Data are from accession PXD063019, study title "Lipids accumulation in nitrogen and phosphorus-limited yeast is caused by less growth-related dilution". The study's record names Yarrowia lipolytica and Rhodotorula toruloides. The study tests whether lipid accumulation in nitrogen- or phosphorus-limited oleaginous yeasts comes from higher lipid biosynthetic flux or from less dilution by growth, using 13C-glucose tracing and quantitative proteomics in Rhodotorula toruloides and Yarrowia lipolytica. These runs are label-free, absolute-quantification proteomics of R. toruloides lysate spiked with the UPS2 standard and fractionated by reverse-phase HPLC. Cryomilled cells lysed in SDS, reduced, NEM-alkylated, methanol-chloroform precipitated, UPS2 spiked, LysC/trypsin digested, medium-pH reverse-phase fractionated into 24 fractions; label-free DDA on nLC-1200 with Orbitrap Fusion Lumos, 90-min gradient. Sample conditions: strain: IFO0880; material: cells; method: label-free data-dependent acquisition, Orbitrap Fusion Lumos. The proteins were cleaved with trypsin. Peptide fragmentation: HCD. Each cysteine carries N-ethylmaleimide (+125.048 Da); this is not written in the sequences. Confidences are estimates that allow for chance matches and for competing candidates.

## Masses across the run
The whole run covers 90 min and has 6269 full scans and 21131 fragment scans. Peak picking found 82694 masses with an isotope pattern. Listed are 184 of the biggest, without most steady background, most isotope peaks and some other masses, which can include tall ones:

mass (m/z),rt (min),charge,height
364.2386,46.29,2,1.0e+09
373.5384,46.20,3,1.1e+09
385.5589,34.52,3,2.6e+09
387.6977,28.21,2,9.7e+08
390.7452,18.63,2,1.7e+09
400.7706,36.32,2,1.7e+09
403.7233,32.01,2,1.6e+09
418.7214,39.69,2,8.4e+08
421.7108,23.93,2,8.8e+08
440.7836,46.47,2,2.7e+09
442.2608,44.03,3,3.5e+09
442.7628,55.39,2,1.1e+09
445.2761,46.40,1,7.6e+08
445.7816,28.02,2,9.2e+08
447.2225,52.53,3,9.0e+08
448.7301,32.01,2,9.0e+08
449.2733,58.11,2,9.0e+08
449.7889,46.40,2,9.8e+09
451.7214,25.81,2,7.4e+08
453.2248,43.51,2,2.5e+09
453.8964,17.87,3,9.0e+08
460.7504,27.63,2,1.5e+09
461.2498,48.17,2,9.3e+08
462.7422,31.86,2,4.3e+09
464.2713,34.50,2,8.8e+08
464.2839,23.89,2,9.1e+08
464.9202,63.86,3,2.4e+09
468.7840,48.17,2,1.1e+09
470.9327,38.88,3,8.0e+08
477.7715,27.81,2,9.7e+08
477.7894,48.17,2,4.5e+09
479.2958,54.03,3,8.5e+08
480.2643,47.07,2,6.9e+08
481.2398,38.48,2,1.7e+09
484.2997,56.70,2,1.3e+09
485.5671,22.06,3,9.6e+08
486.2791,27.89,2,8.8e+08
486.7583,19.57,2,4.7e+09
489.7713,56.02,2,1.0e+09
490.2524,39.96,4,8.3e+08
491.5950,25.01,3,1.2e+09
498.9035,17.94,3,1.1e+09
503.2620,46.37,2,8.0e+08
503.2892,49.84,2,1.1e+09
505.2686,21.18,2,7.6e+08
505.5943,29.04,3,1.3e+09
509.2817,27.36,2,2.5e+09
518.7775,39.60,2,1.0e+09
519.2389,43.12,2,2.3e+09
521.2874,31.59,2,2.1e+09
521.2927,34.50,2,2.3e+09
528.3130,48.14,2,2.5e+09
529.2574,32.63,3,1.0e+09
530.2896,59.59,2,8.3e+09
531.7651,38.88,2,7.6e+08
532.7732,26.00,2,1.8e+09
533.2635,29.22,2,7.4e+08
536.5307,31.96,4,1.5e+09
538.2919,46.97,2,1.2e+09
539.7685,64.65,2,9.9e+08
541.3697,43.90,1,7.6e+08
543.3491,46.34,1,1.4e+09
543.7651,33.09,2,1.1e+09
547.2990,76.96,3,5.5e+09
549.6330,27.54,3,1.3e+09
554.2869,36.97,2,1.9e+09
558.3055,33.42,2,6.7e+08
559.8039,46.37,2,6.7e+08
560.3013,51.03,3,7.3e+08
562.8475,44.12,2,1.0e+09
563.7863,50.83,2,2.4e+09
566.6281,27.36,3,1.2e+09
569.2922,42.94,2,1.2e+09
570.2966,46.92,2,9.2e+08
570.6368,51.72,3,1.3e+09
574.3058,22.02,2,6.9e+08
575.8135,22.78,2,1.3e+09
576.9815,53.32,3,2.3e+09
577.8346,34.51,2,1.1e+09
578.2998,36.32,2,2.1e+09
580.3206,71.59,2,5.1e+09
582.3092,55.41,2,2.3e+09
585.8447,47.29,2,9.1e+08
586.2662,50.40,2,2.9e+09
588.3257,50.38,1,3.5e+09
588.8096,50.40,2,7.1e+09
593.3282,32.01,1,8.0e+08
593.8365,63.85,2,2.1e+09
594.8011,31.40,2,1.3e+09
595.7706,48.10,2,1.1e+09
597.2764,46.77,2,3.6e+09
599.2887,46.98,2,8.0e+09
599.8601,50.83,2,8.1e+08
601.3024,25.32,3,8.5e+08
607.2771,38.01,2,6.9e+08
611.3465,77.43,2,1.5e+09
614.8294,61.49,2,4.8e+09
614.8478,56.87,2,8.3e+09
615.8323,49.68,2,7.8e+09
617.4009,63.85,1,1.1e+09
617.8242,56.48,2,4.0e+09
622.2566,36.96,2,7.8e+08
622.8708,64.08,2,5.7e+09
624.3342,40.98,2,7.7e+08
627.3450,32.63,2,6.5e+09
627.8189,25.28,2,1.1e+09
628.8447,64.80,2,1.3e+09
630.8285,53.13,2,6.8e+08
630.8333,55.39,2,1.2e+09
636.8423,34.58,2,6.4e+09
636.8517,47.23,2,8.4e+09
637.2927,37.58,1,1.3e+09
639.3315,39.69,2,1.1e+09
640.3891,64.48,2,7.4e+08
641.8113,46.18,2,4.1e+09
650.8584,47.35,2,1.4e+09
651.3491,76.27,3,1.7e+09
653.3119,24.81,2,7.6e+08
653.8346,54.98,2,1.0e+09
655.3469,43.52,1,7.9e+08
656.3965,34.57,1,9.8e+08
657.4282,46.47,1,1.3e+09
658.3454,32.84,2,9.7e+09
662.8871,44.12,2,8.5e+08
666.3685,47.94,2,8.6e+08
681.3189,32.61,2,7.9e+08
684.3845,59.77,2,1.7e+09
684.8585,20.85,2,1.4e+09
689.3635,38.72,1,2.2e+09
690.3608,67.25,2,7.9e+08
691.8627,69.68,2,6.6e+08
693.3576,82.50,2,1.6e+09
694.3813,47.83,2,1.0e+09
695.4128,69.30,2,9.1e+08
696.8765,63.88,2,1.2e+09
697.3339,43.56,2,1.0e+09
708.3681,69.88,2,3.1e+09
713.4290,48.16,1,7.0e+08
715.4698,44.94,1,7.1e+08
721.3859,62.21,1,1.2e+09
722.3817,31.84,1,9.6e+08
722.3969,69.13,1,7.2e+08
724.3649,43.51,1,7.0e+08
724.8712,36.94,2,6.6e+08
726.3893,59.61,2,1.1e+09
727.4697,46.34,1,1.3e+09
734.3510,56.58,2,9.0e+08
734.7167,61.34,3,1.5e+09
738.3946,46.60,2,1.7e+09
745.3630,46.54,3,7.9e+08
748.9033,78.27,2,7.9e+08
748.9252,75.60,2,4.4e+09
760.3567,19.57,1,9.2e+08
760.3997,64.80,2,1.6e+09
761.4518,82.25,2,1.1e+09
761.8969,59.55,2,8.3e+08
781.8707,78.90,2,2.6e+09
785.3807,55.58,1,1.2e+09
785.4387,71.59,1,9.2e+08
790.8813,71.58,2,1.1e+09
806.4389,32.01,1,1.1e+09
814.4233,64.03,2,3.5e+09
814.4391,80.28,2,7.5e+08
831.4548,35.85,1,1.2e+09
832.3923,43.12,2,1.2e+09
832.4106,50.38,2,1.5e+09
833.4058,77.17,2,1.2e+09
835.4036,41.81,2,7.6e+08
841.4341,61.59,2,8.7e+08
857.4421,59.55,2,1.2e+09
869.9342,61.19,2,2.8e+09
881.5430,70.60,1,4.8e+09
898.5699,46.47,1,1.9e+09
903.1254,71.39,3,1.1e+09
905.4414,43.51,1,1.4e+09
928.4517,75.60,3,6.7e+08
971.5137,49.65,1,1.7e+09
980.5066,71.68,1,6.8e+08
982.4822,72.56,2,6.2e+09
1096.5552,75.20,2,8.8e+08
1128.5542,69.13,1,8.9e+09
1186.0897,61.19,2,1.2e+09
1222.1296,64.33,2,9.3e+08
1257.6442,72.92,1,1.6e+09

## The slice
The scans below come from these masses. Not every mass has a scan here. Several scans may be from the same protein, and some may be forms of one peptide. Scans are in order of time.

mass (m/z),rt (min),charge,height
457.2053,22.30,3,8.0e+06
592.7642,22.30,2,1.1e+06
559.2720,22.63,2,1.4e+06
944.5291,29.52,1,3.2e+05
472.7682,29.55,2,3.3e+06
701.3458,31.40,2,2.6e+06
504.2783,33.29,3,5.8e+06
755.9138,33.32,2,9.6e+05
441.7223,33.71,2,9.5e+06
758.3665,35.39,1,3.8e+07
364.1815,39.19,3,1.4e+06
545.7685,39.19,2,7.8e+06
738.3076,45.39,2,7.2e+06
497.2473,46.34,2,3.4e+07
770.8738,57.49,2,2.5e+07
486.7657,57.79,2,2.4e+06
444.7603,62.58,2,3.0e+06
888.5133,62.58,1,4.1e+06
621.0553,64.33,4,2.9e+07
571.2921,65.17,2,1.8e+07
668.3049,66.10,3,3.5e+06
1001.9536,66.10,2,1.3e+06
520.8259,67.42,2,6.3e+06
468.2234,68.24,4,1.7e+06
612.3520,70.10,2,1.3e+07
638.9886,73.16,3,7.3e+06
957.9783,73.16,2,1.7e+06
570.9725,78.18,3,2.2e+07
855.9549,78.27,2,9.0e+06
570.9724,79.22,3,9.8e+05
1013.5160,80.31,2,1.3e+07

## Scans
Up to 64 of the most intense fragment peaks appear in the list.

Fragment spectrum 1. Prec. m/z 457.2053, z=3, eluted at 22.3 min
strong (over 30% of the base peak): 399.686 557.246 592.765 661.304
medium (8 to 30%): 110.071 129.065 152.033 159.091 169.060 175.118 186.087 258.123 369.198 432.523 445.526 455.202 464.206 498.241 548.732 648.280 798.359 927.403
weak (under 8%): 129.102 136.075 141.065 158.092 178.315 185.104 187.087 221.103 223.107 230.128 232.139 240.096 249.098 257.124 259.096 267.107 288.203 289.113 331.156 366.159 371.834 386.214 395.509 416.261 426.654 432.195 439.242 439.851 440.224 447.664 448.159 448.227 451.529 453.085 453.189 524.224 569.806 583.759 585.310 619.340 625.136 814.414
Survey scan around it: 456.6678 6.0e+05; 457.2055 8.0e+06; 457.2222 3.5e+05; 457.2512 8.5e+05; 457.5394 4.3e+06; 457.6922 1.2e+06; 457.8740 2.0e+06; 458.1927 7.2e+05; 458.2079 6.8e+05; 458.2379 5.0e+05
Fragment ions: 175.118 is y1, 232.139 is y2, 369.198 is y3, 185.104 is y3^2, 498.241 is y4, 661.304 is y5, 331.156 is y5^2, 798.359 is y6, 399.686 is y6^2, 927.403 is y7, 464.206 is y7^2, 557.246 is y8^2, 371.834 is y8^3, 592.765 is y9^2, 395.509 is y9^3, 186.087 is b2, 257.124 is b3, 455.202 is y7-H2O^2, 548.732 is y8-NH3^2, 583.759 is y9-H2O^2, 648.280 is y10-NH3^2, 169.060 is b2-NH3, 240.096 is b3-NH3, 158.092 is a2, 451.529 is parent-NH3^3, 230.128 is int. AW-CO, 249.098 is int. EH-H2O, 258.123 is int. AW, 267.107 is int. EH, 453.189 is int. WEH, 524.224 is int. AWEH, 110.071 is imm H, 136.075 is imm Y, 159.091 is imm W
Shortlist:
1. GQAWEHYEHGR (very high)
Source protein: RHTO0S01e09186g1_1 (RHTO0S_01e09186g, A0A061AMD7)

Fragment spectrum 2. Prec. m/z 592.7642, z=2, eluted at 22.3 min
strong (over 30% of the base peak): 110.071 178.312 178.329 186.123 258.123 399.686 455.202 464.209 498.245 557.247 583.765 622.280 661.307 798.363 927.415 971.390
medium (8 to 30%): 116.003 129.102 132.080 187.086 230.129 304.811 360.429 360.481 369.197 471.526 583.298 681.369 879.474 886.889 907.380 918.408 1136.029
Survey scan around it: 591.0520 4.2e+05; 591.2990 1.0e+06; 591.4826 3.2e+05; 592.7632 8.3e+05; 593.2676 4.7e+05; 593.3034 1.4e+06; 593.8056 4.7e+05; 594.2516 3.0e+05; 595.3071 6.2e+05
Relative to scan 1, the neutral mass is about 185.08 Da lighter. The two peak together, so the shorter may have broken off the longer in the ion source. The peaks in common include scan 1's y3, y4, y5, y6, y6^2, y7, y7^2 and y8^2.
Fragment ions: 369.197 is y3, 498.245 is y4, 661.307 is y5, 798.363 is y6, 399.686 is y6^2, 927.415 is y7, 464.209 is y7^2, 557.247 is y8^2, 258.123 is b2, 455.202 is y7-H2O^2, 230.129 is a2, 583.765 is parent-H2O^2, 110.071 is imm H
Shortlist:
1. AWEHYEHGR (very high)
Source protein: RHTO0S01e09186g1_1 (RHTO0S_01e09186g, A0A061AMD7)

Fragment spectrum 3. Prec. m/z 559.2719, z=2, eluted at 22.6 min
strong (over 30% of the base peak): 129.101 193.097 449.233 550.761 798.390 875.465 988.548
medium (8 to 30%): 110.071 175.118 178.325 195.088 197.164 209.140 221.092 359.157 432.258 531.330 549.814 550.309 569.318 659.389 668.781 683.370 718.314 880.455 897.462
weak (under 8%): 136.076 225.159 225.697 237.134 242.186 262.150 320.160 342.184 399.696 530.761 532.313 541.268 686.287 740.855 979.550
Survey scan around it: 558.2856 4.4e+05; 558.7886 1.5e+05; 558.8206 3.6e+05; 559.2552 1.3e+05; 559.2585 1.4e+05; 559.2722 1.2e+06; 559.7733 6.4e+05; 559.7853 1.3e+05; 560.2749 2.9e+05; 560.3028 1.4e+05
Fragment ions: 175.118 is y1, 262.150 is y2, 432.258 is y4, 569.318 is y5, 683.370 is y6, 342.184 is y6^2, 798.390 is y7, 399.696 is y7^2, 897.462 is y8, 449.233 is y8^2, 530.761 is y9^2, 221.092 is b2, 320.160 is b3, 686.287 is b6, 193.097 is a2, 550.761 is parent-NH3^2, 195.088 is int. HG, 110.071 is imm H, 136.076 is imm Y
Shortlist:
1. GYVN[+0.9840]NHGLSR (very high)
Source protein: BY PROTMAP: gi|472587851|gb|EMS25347.1| aryl-alcohol dehydrogenase [Rhodosporidium toruloides NP11] gi|647401647|emb|CDR48029.1| RHTO0S15e05204g1_1 [Rhodosporidium toruloides] (FGENESH: predicted gene_7.325, A0A0K3CEC9)

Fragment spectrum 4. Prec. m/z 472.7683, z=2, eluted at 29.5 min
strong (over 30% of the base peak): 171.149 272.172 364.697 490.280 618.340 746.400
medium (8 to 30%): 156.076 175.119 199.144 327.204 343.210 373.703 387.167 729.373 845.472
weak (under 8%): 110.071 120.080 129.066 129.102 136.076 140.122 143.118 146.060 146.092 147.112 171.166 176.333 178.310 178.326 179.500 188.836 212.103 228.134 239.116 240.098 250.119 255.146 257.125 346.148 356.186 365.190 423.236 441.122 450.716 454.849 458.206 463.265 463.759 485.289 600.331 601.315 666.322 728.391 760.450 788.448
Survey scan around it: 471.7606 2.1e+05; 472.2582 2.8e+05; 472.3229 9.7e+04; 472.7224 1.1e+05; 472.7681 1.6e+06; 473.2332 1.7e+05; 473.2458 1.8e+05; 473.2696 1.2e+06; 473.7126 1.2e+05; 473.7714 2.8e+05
Fragment ions: 175.119 is y1, 272.172 is y2, 343.210 is y3, 490.280 is y4, 618.340 is y5, 746.400 is y6, 373.703 is y6^2, 845.472 is y7, 423.236 is y7^2, 199.144 is b2, 327.204 is b3, 255.146 is y2-NH3, 601.315 is y5-NH3, 729.373 is y6-NH3, 365.190 is y6-NH3^2, 171.149 is a2, 463.759 is parent-H2O^2, 228.134 is int. VQ, 257.125 is int. QQ, 120.080 is imm F
Shortlist:
1. VVQQFAPR (very high)
Source protein: Armadillo-type fold (AAT19DRAFT_13860, A0A2T0AA13)

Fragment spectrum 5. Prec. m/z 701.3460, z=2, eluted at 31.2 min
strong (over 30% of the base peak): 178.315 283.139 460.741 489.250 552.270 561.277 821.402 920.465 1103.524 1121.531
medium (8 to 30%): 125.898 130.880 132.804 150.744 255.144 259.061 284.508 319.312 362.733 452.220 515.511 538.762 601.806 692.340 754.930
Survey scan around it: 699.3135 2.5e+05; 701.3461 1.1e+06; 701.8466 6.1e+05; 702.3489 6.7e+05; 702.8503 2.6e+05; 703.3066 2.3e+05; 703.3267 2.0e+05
Fragment ions: -
Shortlist: no reliable match

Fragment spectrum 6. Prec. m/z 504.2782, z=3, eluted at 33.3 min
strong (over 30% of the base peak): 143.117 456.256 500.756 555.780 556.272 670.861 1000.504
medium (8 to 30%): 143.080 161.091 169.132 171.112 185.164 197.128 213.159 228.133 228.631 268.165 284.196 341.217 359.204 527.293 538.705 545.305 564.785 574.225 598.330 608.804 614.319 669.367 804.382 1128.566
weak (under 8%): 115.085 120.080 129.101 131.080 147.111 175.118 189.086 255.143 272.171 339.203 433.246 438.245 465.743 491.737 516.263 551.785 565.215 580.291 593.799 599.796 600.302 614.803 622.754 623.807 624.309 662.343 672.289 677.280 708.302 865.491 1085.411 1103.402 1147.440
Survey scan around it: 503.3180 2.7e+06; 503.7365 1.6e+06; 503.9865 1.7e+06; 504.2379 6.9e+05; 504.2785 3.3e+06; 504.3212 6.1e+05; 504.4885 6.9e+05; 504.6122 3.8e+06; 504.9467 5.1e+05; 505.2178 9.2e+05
Fragment ions: 147.111 is y1, 804.382 is y6, 1000.504 is y8, 500.756 is y8^2, 1128.566 is y9, 564.785 is y9^2, 614.319 is y10^2, 670.861 is y11^2, 171.112 is b2, 284.196 is b3, 129.101 is y1-H2O, 555.780 is y9-H2O^2, 556.272 is y9-NH3^2, 662.343 is y11-NH3^2, 143.117 is a2, 169.132 is int. PV-CO, 185.164 is int. VL-CO, 197.128 is int. PV, 213.159 is int. VL, 228.133 is int. VQ, 341.217 is int. LVQ
Shortlist:
1. AVLVQPVNEEERK (very high)
Source protein: Proteophosphoglycan ppg4 (FGENESH: predicted gene_18.31, A0A0K3CPG4)

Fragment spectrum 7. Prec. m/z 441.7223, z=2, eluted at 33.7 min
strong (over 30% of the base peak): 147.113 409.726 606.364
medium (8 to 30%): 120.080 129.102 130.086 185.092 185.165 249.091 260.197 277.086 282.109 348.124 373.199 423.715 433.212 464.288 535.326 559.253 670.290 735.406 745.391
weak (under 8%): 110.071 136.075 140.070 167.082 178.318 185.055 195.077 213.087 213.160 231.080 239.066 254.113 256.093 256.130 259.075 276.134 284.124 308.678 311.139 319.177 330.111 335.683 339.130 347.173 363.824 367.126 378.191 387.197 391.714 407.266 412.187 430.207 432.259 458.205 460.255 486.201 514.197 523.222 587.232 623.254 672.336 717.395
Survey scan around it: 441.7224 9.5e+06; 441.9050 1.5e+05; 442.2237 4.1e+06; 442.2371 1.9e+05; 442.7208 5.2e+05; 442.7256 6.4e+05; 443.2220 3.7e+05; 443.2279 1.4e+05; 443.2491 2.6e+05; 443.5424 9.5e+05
Fragment ions: 147.113 is y1, 260.197 is y2, 407.266 is y3, 464.288 is y4, 535.326 is y5, 606.364 is y6, 735.406 is y7, 277.086 is b2, 348.124 is b3, 623.254 is b6, 129.102 is y1-H2O, 130.086 is y1-NH3, 717.395 is y7-H2O, 213.087 is b2-CH4SO, 259.075 is b2-H2O, 284.124 is b3-CH4SO, 330.111 is b3-H2O, 412.187 is b5-CH4SO, 559.253 is b6-CH4SO, 672.336 is b7-CH4SO, 249.091 is a2, 409.726 is parent-CH4SO^2, 433.212 is parent-NH3^2, 276.134 is int. AGF, 347.173 is int. AAGF, 120.080 is imm F
Shortlist:
1. M[+15.9949]EAAGFIK (very high)
Source protein: RHTO0S02e05600g1_1 (RHTO0S_02e05600g, A0A061AHT5)

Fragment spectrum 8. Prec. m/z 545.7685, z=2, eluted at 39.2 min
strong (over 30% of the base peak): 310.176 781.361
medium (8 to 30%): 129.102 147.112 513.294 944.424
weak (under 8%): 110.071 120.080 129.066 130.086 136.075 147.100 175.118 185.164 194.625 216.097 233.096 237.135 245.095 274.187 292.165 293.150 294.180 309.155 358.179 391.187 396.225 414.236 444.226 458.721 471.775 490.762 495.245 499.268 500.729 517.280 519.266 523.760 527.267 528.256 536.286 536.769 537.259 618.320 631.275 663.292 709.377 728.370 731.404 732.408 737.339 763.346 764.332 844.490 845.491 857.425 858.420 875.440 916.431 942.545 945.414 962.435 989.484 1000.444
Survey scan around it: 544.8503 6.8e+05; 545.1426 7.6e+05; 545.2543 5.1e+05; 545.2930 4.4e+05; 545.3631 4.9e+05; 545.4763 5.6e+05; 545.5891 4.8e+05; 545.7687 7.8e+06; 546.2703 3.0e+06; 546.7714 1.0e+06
Fragment ions: 147.112 is y1, 310.176 is y2, 728.370 is y5, 875.440 is y6, 989.484 is y7, 495.245 is y7^2, 216.097 is b2, 519.266 is b4, 781.361 is b6, 391.187 is b6^2, 944.424 is b7, 129.102 is y1-H2O, 130.086 is y1-NH3, 292.165 is y2-H2O, 293.150 is y2-NH3, 857.425 is y6-H2O, 858.420 is y6-NH3, 763.346 is b6-H2O, 764.332 is b6-NH3, 916.431 is a7, 536.769 is parent-H2O^2, 537.259 is parent-NH3^2, 120.080 is imm F, 136.075 is imm Y
Shortlist:
1. TNFRFDYK (very high)
Source protein: General negative regulator of transcription subunit (FGENESH: predicted gene_6.469, A0A0K3CKE2)

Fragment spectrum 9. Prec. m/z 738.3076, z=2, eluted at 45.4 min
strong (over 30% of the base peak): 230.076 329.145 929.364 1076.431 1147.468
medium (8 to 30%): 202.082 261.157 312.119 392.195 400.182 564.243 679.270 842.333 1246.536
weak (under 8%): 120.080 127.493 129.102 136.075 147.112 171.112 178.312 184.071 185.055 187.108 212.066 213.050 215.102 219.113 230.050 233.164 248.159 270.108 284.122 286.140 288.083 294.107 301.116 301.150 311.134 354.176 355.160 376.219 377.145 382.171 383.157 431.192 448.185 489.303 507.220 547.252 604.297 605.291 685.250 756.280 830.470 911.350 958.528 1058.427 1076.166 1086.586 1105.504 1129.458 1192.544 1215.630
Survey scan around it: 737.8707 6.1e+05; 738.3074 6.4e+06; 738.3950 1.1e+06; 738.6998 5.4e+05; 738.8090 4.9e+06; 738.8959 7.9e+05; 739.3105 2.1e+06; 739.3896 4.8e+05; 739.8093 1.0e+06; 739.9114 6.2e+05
Fragment ions: 147.112 is y1, 261.157 is y2, 392.195 is y3, 507.220 is y4, 564.243 is y5, 679.270 is y6, 842.333 is y7, 929.364 is y8, 1076.431 is y9, 1147.468 is y10, 1246.536 is y11, 230.076 is b2, 329.145 is b3, 400.182 is b4, 547.252 is b5, 129.102 is y1-H2O, 911.350 is y8-H2O, 1058.427 is y9-H2O, 1129.458 is y10-H2O, 212.066 is b2-H2O, 213.050 is b2-NH3, 311.134 is b3-H2O, 312.119 is b3-NH3, 382.171 is b4-H2O, 383.157 is b4-NH3, 202.082 is a2, 301.150 is a3, 171.112 is int. VA, 187.108 is int. DV-CO, 215.102 is int. DV, 219.113 is int. AF, 286.140 is int. DVA, 288.083 is int. DGD, 120.080 is imm F, 136.075 is imm Y
Shortlist:
1. NDVAFSYDGDMNK (very high)
Source protein: RHTO0S02e05600g1_1 (RHTO0S_02e05600g, A0A061AHT5)

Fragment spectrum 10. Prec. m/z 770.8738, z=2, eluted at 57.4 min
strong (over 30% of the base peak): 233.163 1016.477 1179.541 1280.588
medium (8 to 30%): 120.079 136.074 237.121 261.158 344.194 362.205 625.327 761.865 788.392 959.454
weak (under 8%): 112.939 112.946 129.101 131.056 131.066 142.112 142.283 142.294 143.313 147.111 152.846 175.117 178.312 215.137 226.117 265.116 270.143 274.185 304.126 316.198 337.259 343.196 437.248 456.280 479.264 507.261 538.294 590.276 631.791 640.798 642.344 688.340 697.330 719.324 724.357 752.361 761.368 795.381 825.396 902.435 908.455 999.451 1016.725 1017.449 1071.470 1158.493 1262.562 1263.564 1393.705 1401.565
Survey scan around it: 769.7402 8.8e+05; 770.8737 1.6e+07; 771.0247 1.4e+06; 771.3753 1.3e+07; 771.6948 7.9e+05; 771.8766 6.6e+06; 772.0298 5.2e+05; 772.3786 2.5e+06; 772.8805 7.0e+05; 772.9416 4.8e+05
Fragment ions: 175.117 is y1, 274.185 is y2, 437.248 is y3, 538.294 is y4, 625.327 is y5, 788.392 is y6, 902.435 is y7, 959.454 is y8, 1016.477 is y9, 1179.541 is y10, 590.276 is y10^2, 1280.588 is y11, 640.798 is y11^2, 697.330 is y12^2, 261.158 is b2, 362.205 is b3, 999.451 is y9-NH3, 1262.562 is y11-H2O, 1263.564 is y11-NH3, 631.791 is y11-H2O^2, 688.340 is y12-H2O^2, 344.194 is b3-H2O, 507.261 is b4-H2O, 233.163 is a2, 761.865 is parent-H2O^2, 215.137 is int. LT, 237.121 is int. TY-CO, 265.116 is int. TY, 120.079 is imm F, 136.074 is imm Y
Shortlist:
1. FLTYGGNYSTYVR (very high)
Source protein: RHTO0S02e05600g1_1 (RHTO0S_02e05600g, A0A061AHT5)

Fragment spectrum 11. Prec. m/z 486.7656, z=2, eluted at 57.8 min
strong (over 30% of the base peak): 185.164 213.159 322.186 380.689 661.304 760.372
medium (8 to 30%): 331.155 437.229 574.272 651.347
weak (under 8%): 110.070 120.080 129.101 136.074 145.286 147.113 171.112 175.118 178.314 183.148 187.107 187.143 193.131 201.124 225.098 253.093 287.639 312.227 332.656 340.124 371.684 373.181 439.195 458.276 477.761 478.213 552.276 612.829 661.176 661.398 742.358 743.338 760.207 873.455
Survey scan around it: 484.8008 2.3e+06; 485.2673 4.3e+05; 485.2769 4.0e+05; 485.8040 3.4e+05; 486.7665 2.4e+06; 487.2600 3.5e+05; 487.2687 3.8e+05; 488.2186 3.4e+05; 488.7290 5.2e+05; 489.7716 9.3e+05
Fragment ions: 175.118 is y1, 322.186 is y2, 574.272 is y4, 287.639 is y4^2, 661.304 is y5, 331.155 is y5^2, 760.372 is y6, 380.689 is y6^2, 873.455 is y7, 437.229 is y7^2, 213.159 is b2, 312.227 is b3, 651.347 is b6, 742.358 is y6-H2O, 743.338 is y6-NH3, 371.684 is y6-H2O^2, 185.164 is a2, 477.761 is parent-H2O^2, 187.107 is int. VS, 225.098 is int. SH, 253.093 is int. HD, 340.124 is int. SHD, 439.195 is int. VSHD, 110.070 is imm H, 120.080 is imm F
Shortlist:
1. VIVSHDFR (very high)
Source protein: RHTO0S02e05600g1_1 (RHTO0S_02e05600g, A0A061AHT5)

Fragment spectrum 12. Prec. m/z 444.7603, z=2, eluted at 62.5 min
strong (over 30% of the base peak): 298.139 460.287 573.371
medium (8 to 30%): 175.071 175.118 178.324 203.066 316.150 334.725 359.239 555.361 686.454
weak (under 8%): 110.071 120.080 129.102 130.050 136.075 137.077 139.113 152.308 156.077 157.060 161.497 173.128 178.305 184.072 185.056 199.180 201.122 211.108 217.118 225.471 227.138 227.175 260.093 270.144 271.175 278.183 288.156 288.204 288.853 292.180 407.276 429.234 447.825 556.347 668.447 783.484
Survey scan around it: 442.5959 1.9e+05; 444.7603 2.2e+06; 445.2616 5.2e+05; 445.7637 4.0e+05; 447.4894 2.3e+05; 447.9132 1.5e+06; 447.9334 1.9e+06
Fragment ions: 175.118 is y1, 288.204 is y2, 359.239 is y3, 460.287 is y4, 573.371 is y5, 686.454 is y6, 203.066 is b2, 316.150 is b3, 429.234 is b4, 271.175 is y2-NH3, 555.361 is y5-H2O, 556.347 is y5-NH3, 278.183 is y5-H2O^2, 668.447 is y6-H2O, 334.725 is y6-H2O^2, 185.056 is b2-H2O, 298.139 is b3-H2O, 175.071 is a2, 288.156 is a3, 173.128 is int. SL-CO, 199.180 is int. LL-CO, 201.122 is int. SL, 227.175 is int. LL
Shortlist:
1. DSLLTALR (very high)
Source protein: Armadillo-type fold (AAT19DRAFT_13860, A0A2T0AA13)

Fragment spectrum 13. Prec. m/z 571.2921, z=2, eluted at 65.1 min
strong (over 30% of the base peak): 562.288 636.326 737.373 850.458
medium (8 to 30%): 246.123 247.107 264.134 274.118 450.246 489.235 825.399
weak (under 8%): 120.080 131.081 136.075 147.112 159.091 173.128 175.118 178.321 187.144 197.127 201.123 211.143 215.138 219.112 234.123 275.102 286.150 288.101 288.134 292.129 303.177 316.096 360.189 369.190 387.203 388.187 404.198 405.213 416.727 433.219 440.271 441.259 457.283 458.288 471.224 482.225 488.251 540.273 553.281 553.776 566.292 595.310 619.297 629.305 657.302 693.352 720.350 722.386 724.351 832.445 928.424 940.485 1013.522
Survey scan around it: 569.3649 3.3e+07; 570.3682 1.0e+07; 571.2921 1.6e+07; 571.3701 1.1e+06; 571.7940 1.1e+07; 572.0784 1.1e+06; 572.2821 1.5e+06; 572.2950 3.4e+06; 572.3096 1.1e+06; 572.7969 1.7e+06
Fragment ions: 175.118 is y1, 303.177 is y2, 450.246 is y3, 636.326 is y4, 737.373 is y5, 369.190 is y5^2, 850.458 is y6, 1013.522 is y7, 292.129 is b2, 405.213 is b3, 286.150 is y2-NH3, 433.219 is y3-NH3, 619.297 is y4-NH3, 720.350 is y5-NH3, 832.445 is y6-H2O, 416.727 is y6-H2O^2, 274.118 is b2-H2O, 275.102 is b2-NH3, 387.203 is b3-H2O, 388.187 is b3-NH3, 488.251 is b4-H2O, 489.235 is b4-NH3, 264.134 is a2, 562.288 is parent-H2O^2, 187.144 is int. LT-CO, 197.127 is int. LT-H2O, 215.138 is int. LT, 288.134 is int. TW, 120.080 is imm F, 136.075 is imm Y, 159.091 is imm W
Shortlist:
1. QYLTWFQR (very high)
Source protein: General negative regulator of transcription subunit (FGENESH: predicted gene_6.469, A0A0K3CKE2)

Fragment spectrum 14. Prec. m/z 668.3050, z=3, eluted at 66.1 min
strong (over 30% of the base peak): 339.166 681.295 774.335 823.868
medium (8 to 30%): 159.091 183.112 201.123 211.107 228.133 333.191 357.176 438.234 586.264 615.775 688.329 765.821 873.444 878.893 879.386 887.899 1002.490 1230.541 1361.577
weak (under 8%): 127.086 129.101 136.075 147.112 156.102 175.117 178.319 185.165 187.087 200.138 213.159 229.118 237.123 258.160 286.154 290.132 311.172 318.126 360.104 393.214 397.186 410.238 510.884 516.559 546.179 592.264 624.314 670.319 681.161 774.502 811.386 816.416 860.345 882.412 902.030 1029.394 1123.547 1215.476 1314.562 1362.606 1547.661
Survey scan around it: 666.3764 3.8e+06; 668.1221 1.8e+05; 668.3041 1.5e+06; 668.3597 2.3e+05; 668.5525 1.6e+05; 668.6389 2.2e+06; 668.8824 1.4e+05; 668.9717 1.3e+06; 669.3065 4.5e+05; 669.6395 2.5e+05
Fragment ions: 147.112 is y1, 333.191 is y2, 688.329 is y5, 816.416 is y6, 873.444 is y7, 1002.490 is y8, 1230.541 is y9, 615.775 is y9^2, 1361.577 is y10, 681.295 is y10^2, 1547.661 is y11, 774.335 is y11^2, 823.868 is y12^2, 887.899 is y13^2, 592.264 is y13^3, 229.118 is b2, 357.176 is b3, 129.101 is y1-H2O, 670.319 is y5-H2O, 765.821 is y11-NH3^2, 878.893 is y13-H2O^2, 879.386 is y13-NH3^2, 211.107 is b2-H2O, 339.166 is b3-H2O, 438.234 is b4-H2O, 624.314 is b5-H2O, 201.123 is a2, 200.138 is int. VQ-CO, 228.133 is int. VQ, 258.160 is int. VW-CO, 286.154 is int. VW, 290.132 is int. WM-CO, 318.126 is int. WM, 360.104 is int. MC, 546.179 is int. WMC, 159.091 is imm W
Shortlist:
1. EVQVWMCEGKPEEWK (very high)
Source protein: BY PROTMAP: gi|647400099|emb|CDR45208.1| RHTO0S10e06766g2_1 [Rhodosporidium toruloides] (FGENESH: predicted gene_6.123, A0A0K3CFQ5)

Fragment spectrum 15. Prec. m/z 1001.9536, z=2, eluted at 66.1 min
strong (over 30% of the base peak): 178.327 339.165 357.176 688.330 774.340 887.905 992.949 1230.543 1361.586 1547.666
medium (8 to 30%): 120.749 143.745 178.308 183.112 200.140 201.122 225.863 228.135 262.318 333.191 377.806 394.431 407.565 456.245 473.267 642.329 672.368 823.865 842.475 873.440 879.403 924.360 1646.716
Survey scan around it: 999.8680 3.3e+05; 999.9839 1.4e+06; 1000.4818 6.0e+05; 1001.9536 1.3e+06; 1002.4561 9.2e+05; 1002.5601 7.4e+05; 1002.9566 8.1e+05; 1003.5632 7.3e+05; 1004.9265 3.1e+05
The same neutral mass as scan 14, in a different charge state and at about the same time. Shared peaks include scan 14's y5, y7, y9, y10, y11, y11^2, y12^2 and y13^2.
Fragment ions: 333.191 is y2, 688.330 is y5, 873.440 is y7, 1230.543 is y9, 1361.586 is y10, 1547.666 is y11, 774.340 is y11^2, 823.865 is y12^2, 887.905 is y13^2, 357.176 is b3, 456.245 is b4, 642.329 is b5, 339.165 is b3-H2O, 201.122 is a2, 992.949 is parent-H2O^2, 200.140 is int. VQ-CO, 228.135 is int. VQ
Shortlist:
1. EVQVWMCEGKPEEWK (very high)
Source protein: BY PROTMAP: gi|647400099|emb|CDR45208.1| RHTO0S10e06766g2_1 [Rhodosporidium toruloides] (FGENESH: predicted gene_6.123, A0A0K3CFQ5)

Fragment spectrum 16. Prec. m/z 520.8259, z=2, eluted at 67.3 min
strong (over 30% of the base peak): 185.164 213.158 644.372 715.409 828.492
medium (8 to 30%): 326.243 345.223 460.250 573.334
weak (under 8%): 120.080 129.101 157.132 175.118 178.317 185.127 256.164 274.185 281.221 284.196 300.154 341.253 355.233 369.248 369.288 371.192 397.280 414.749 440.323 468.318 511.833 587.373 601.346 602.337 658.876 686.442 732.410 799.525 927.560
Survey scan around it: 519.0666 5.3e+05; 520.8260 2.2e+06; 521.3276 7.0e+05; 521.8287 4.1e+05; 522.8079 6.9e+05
Fragment ions: 175.118 is y1, 274.185 is y2, 345.223 is y3, 460.250 is y4, 573.334 is y5, 644.372 is y6, 715.409 is y7, 828.492 is y8, 414.749 is y8^2, 927.560 is y9, 213.158 is b2, 326.243 is b3, 397.280 is b4, 468.318 is b5, 185.164 is a2, 369.288 is a4, 440.323 is a5, 157.132 is int. LA-CO, 185.127 is int. LA, 256.164 is int. LAA, 284.196 is int. VLA, 300.154 is int. ALD, 355.233 is int. VLAA, 369.248 is int. LAAL, 371.192 is int. AALD
Shortlist:
1. IVLAALDAVR (very high)
Source protein: Armadillo-type fold (AAT19DRAFT_13860, A0A2T0AA13)

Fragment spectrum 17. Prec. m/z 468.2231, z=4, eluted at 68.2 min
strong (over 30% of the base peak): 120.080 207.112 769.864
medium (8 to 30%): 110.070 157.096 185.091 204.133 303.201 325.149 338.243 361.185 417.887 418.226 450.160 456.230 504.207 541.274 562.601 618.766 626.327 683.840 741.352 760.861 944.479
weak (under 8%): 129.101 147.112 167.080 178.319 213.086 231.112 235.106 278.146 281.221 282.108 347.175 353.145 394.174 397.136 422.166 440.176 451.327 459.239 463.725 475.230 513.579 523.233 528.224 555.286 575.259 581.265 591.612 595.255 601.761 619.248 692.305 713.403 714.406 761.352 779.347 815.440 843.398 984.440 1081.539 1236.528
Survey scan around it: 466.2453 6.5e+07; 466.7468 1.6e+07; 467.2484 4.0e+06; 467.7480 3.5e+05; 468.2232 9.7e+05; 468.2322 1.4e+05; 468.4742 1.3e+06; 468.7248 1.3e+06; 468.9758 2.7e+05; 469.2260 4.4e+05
Fragment ions: 147.112 is y1, 204.133 is y2, 303.201 is y3, 418.226 is y4, 555.286 is y5, 278.146 is y5^2, 815.440 is y7, 944.479 is y8, 1081.539 is y9, 541.274 is y9^2, 361.185 is y9^3, 626.327 is y11^2, 417.887 is y11^3, 683.840 is y12^2, 456.230 is y12^3, 741.352 is y13^2, 769.864 is y14^2, 513.579 is y14^3, 843.398 is y15^2, 562.601 is y15^3, 591.612 is y16^3, 185.091 is b2, 504.207 is b5, 528.224 is b10^2, 601.761 is b11^2, 523.233 is b14^3, 575.259 is b16^3, 129.101 is y1-H2O, 760.861 is y14-H2O^2, 761.352 is y14-NH3^2, 167.080 is b2-H2O, 157.096 is a2, 463.725 is parent-H2O^4, 207.112 is int. SF-CO, 235.106 is int. SF, 110.070 is imm H, 120.080 is imm F
Shortlist:
1. PSFGDDGLHEFLHDVGK (very high)
Source protein: Golgi-body localization protein domain-domain containing protein (FGENESH: predicted gene_14.17, A0A0K3CTQ6)

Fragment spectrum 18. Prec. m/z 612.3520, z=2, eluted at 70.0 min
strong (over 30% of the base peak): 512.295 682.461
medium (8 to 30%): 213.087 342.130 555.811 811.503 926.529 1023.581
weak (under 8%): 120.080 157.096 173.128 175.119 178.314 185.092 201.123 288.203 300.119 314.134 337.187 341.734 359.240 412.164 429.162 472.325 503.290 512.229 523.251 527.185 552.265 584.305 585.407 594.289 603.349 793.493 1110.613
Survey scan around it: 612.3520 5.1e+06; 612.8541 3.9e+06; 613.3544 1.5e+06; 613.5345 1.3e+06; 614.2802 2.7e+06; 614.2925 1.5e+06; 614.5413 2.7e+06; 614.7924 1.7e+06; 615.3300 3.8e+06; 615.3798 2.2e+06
Fragment ions: 175.119 is y1, 288.203 is y2, 359.240 is y3, 472.325 is y4, 585.407 is y5, 682.461 is y6, 341.734 is y6^2, 811.503 is y7, 926.529 is y8, 1023.581 is y9, 512.295 is y9^2, 1110.613 is y10, 555.811 is y10^2, 201.123 is b2, 793.493 is y7-H2O, 503.290 is y9-H2O^2, 173.128 is a2, 603.349 is parent-H2O^2, 157.096 is int. SP-CO, 185.092 is int. SP, 213.087 is int. PD, 300.119 is int. SPD, 342.130 is int. PDE, 429.162 is int. SPDE, 552.265 is int. PDEPL
Shortlist:
1. ISPDEPLLALR (very high)
Source protein: BY PROTMAP: gi|647400099|emb|CDR45208.1| RHTO0S10e06766g2_1 [Rhodosporidium toruloides] (FGENESH: predicted gene_6.123, A0A0K3CFQ5)

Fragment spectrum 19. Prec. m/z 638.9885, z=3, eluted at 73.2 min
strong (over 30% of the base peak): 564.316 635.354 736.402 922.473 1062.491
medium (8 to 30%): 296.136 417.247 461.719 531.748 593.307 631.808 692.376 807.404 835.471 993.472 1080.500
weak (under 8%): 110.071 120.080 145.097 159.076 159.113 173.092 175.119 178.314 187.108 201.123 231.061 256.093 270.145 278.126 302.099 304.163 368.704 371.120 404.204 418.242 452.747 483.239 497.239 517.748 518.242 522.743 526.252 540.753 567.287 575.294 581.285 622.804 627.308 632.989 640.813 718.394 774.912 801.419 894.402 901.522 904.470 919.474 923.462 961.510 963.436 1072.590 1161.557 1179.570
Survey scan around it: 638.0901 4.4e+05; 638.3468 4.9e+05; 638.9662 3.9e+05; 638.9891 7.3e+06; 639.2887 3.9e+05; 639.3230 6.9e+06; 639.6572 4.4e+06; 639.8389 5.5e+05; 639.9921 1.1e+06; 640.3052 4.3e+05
Fragment ions: 175.119 is y1, 304.163 is y2, 417.247 is y3, 564.316 is y4, 635.354 is y5, 736.402 is y6, 368.704 is y6^2, 835.471 is y7, 418.242 is y7^2, 159.076 is b2, 296.136 is b3, 593.307 is b6, 692.376 is b7, 807.404 is b8, 404.204 is b8^2, 461.719 is b9^2, 993.472 is b10, 497.239 is b10^2, 1080.500 is b11, 540.753 is b11^2, 1179.570 is b12, 640.813 is b13^2, 718.394 is y6-H2O, 452.747 is y8-H2O^2, 801.419 is y15-H2O^2, 278.126 is b3-H2O, 575.294 is b6-H2O, 1062.491 is b11-H2O, 531.748 is b11-H2O^2, 1161.557 is b12-H2O, 581.285 is b12-H2O^2, 631.808 is b13-H2O^2, 632.989 is parent-H2O^3, 145.097 is int. TA-CO, 159.113 is int. SV-CO, 173.092 is int. TA, 187.108 is int. SV, 201.123 is int. SL, 231.061 is int. DD, 302.099 is int. DDA, 110.071 is imm H, 120.080 is imm F
Shortlist:
1. SAHPSLVDDASVTAFLER (very high)
Source protein: RHTO0S21e00760g1_1 (RHTO0S_21e00760g, A0A061BFV9)

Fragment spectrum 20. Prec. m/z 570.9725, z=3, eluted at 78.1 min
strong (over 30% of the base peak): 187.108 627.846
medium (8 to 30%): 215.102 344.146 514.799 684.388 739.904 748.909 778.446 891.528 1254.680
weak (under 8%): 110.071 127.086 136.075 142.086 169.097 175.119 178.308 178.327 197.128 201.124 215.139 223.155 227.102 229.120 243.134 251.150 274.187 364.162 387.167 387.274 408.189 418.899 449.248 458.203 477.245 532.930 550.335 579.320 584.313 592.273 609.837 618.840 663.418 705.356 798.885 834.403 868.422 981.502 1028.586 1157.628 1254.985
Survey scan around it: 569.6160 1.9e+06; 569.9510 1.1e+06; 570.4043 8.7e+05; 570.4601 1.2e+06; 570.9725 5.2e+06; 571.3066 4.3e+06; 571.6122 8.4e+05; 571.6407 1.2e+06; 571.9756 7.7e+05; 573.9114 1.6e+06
Fragment ions: 175.119 is y1, 274.187 is y2, 387.274 is y3, 550.335 is y4, 663.418 is y5, 778.446 is y6, 891.528 is y7, 1028.586 is y8, 514.799 is y8^2, 1157.628 is y9, 579.320 is y9^2, 1254.680 is y10, 627.846 is y10^2, 684.388 is y11^2, 748.909 is y12^2, 215.102 is b2, 344.146 is b3, 618.840 is y10-H2O^2, 739.904 is y12-H2O^2, 187.108 is a2, 201.124 is int. VE-CO, 215.139 is int. EI-CO, 223.155 is int. HI-CO, 227.102 is int. PE, 229.120 is int. VE, 243.134 is int. EI, 251.150 is int. HI, 364.162 is int. PEH, 477.245 is int. IPEH, 592.273 is int. PEHID, 705.356 is int. PEHIDI, 110.071 is imm H, 136.075 is imm Y
Shortlist:
1. DVEIPEHIDIYLVR (very high)
Source protein: RHTO0S02e05600g1_1 (RHTO0S_02e05600g, A0A061AHT5)

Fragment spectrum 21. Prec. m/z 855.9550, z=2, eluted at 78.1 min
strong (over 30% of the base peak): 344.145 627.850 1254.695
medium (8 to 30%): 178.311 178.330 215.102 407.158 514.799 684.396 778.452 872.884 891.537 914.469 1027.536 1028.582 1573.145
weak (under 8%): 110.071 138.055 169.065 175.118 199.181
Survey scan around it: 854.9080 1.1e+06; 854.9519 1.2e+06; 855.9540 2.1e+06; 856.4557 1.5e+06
Same neutral mass as scan 20, in a different charge state and at about the same time. Recurring here: that scan's y1, y6, y7, y8, y8^2, y10, y10^2 and y11^2.
Fragment ions: 175.118 is y1, 778.452 is y6, 891.537 is y7, 1028.582 is y8, 514.799 is y8^2, 1254.695 is y10, 627.850 is y10^2, 684.396 is y11^2, 215.102 is b2, 344.145 is b3, 110.071 is imm H
Shortlist:
1. DVEIPEHIDIYLVR (very high)
Source protein: RHTO0S02e05600g1_1 (RHTO0S_02e05600g, A0A061AHT5)

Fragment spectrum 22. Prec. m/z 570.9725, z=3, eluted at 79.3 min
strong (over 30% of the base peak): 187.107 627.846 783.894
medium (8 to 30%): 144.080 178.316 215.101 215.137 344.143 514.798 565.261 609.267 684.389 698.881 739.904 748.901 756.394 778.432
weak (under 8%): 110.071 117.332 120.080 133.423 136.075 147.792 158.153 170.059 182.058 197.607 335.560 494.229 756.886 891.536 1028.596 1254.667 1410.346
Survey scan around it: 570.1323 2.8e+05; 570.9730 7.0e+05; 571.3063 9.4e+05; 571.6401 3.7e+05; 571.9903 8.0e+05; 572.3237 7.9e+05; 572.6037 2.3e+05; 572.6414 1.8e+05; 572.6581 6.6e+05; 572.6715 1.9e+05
The same precursor as scan 20. Shared peaks include that scan's y6, y7, y8, y8^2, y10, y10^2, y11^2 and y12^2.
Fragment ions: 778.432 is y6, 891.536 is y7, 1028.596 is y8, 514.798 is y8^2, 1254.667 is y10, 627.846 is y10^2, 684.389 is y11^2, 748.901 is y12^2, 215.101 is b2, 344.143 is b3, 739.904 is y12-H2O^2, 187.107 is a2, 110.071 is imm H, 136.075 is imm Y
Shortlist:
1. DVEIPEHIDIYLVR (high)
Source protein: RHTO0S02e05600g1_1 (RHTO0S_02e05600g, A0A061AHT5)

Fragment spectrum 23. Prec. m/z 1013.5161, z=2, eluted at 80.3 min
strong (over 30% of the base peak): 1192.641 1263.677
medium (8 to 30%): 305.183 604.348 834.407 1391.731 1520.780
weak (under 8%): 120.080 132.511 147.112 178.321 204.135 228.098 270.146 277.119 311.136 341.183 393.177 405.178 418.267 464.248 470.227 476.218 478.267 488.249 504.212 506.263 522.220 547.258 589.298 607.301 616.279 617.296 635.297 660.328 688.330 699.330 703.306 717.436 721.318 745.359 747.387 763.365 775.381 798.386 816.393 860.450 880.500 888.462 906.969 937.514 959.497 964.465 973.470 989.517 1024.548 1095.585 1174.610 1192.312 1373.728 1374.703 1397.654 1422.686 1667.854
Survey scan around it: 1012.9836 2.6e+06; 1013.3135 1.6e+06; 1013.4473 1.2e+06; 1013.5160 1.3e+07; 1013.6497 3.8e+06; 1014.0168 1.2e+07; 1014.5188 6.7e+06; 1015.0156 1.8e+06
Fragment ions: 147.112 is y1, 204.135 is y2, 305.183 is y3, 418.267 is y4, 604.348 is y5, 717.436 is y6, 880.500 is y7, 937.514 is y8, 1024.548 is y9, 1095.585 is y10, 1192.641 is y11, 1263.677 is y12, 1391.731 is y13, 1520.780 is y14, 1667.854 is y15, 506.263 is b5, 763.365 is b7, 834.407 is b8, 1422.686 is b14, 1373.728 is y13-H2O, 1374.703 is y13-NH3, 270.146 is b3-H2O, 341.183 is b4-H2O, 488.249 is b5-H2O, 617.296 is b6-H2O, 745.359 is b7-H2O, 816.393 is b8-H2O, 478.267 is a5, 277.119 is int. FE, 393.177 is int. SSAF, 405.178 is int. FEQ, 476.218 is int. AFEQ, 589.298 is int. PASGYL, 120.080 is imm F
Shortlist:
1. LSSAFEQAPASGYLWITGK (very high)
Source protein: Armadillo-type fold (AAT19DRAFT_13860, A0A2T0AA13)

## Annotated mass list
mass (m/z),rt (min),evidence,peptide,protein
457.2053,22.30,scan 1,GQAWEHYEHGR,RHTO0S01e09186g1_1 (A0A061AMD7)
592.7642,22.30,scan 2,AWEHYEHGR,RHTO0S01e09186g1_1 (A0A061AMD7)
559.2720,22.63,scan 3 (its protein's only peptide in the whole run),GYVN[+0.9840]NHGLSR,BY PROTMAP: gi|472587851|gb|EMS25347.1| aryl-alcohol dehydrogenase [Rhodosporidium toruloides NP11] gi|647401647|emb|CDR48029.1| RHTO0S15e05204g1_1 [Rhodosporidium toruloides] (A0A0K3CEC9) (rests on one peptide)
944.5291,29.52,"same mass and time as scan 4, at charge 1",VVQQFAPR,Armadillo-type fold (A0A2T0AA13)
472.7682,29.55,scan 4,VVQQFAPR,Armadillo-type fold (A0A2T0AA13)
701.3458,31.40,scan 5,unassigned,-
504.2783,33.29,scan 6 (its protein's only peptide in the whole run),AVLVQPVNEEERK,Proteophosphoglycan ppg4 (A0A0K3CPG4) (rests on one peptide)
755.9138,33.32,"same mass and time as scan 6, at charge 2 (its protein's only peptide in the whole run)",AVLVQPVNEEERK,Proteophosphoglycan ppg4 (A0A0K3CPG4) (rests on one peptide)
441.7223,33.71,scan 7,M[+15.9949]EAAGFIK,RHTO0S02e05600g1_1 (A0A061AHT5)
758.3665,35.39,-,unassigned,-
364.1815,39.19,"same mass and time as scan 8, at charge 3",TNFRFDYK,General negative regulator of transcription subunit (A0A0K3CKE2)
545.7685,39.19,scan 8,TNFRFDYK,General negative regulator of transcription subunit (A0A0K3CKE2)
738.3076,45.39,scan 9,NDVAFSYDGDMNK,RHTO0S02e05600g1_1 (A0A061AHT5)
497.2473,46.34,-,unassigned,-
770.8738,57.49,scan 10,FLTYGGNYSTYVR,RHTO0S02e05600g1_1 (A0A061AHT5)
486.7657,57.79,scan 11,VIVSHDFR,RHTO0S02e05600g1_1 (A0A061AHT5)
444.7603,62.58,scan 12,DSLLTALR,Armadillo-type fold (A0A2T0AA13)
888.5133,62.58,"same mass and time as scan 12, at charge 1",DSLLTALR,Armadillo-type fold (A0A2T0AA13)
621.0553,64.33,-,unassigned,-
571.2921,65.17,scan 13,QYLTWFQR,General negative regulator of transcription subunit (A0A0K3CKE2)
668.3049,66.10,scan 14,EVQVWMCEGKPEEWK,BY PROTMAP: gi|647400099|emb|CDR45208.1| RHTO0S10e06766g2_1 [Rhodosporidium toruloides] (A0A0K3CFQ5)
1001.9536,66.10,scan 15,EVQVWMCEGKPEEWK,BY PROTMAP: gi|647400099|emb|CDR45208.1| RHTO0S10e06766g2_1 [Rhodosporidium toruloides] (A0A0K3CFQ5)
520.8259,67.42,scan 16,IVLAALDAVR,Armadillo-type fold (A0A2T0AA13)
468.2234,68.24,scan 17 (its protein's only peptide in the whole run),PSFGDDGLHEFLHDVGK,Golgi-body localization protein domain-domain containing protein (A0A0K3CTQ6) (rests on one peptide)
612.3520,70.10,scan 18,ISPDEPLLALR,BY PROTMAP: gi|647400099|emb|CDR45208.1| RHTO0S10e06766g2_1 [Rhodosporidium toruloides] (A0A0K3CFQ5)
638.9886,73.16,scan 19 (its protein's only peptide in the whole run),SAHPSLVDDASVTAFLER,RHTO0S21e00760g1_1 (A0A061BFV9) (rests on one peptide)
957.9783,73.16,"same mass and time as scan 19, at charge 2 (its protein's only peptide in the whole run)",SAHPSLVDDASVTAFLER,RHTO0S21e00760g1_1 (A0A061BFV9) (rests on one peptide)
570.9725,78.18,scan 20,DVEIPEHIDIYLVR,RHTO0S02e05600g1_1 (A0A061AHT5)
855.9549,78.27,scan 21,DVEIPEHIDIYLVR,RHTO0S02e05600g1_1 (A0A061AHT5)
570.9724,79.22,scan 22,DVEIPEHIDIYLVR,RHTO0S02e05600g1_1 (A0A061AHT5)
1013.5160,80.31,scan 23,LSSAFEQAPASGYLWITGK,Armadillo-type fold (A0A2T0AA13)

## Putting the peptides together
- Scans 1 and 2: 2 peptides of RHTO0S01e09186g1_1 (RHTO0S_01e09186g, A0A061AMD7). These scans cover residues 108-118 of its 782 residues.
- Scans 4, 12, 16 and 23: 4 peptides of Armadillo-type fold (AAT19DRAFT_13860, A0A2T0AA13). These scans cover residues 87-94, 688-714 and 792-801 of its 920 residues.
- Scans 7, 9, 10, 11, 20, 21 and 22: 5 peptides of RHTO0S02e05600g1_1 (RHTO0S_02e05600g, A0A061AHT5). These scans cover residues 129-142, 300-312, 362-369, 395-407 and 567-574 of its 629 residues.
- Scans 8 and 13: 2 peptides of General negative regulator of transcription subunit (FGENESH: predicted gene_6.469, A0A0K3CKE2). These scans cover residues 586-593 and 624-631 of its 636 residues.
- Scans 14, 15 and 18: 2 peptides of BY PROTMAP: gi|647400099|emb|CDR45208.1| RHTO0S10e06766g2_1 [Rhodosporidium toruloides] (FGENESH: predicted gene_6.123, A0A0K3CFQ5). These scans cover residues 104-114 and 184-198 of its 205 residues.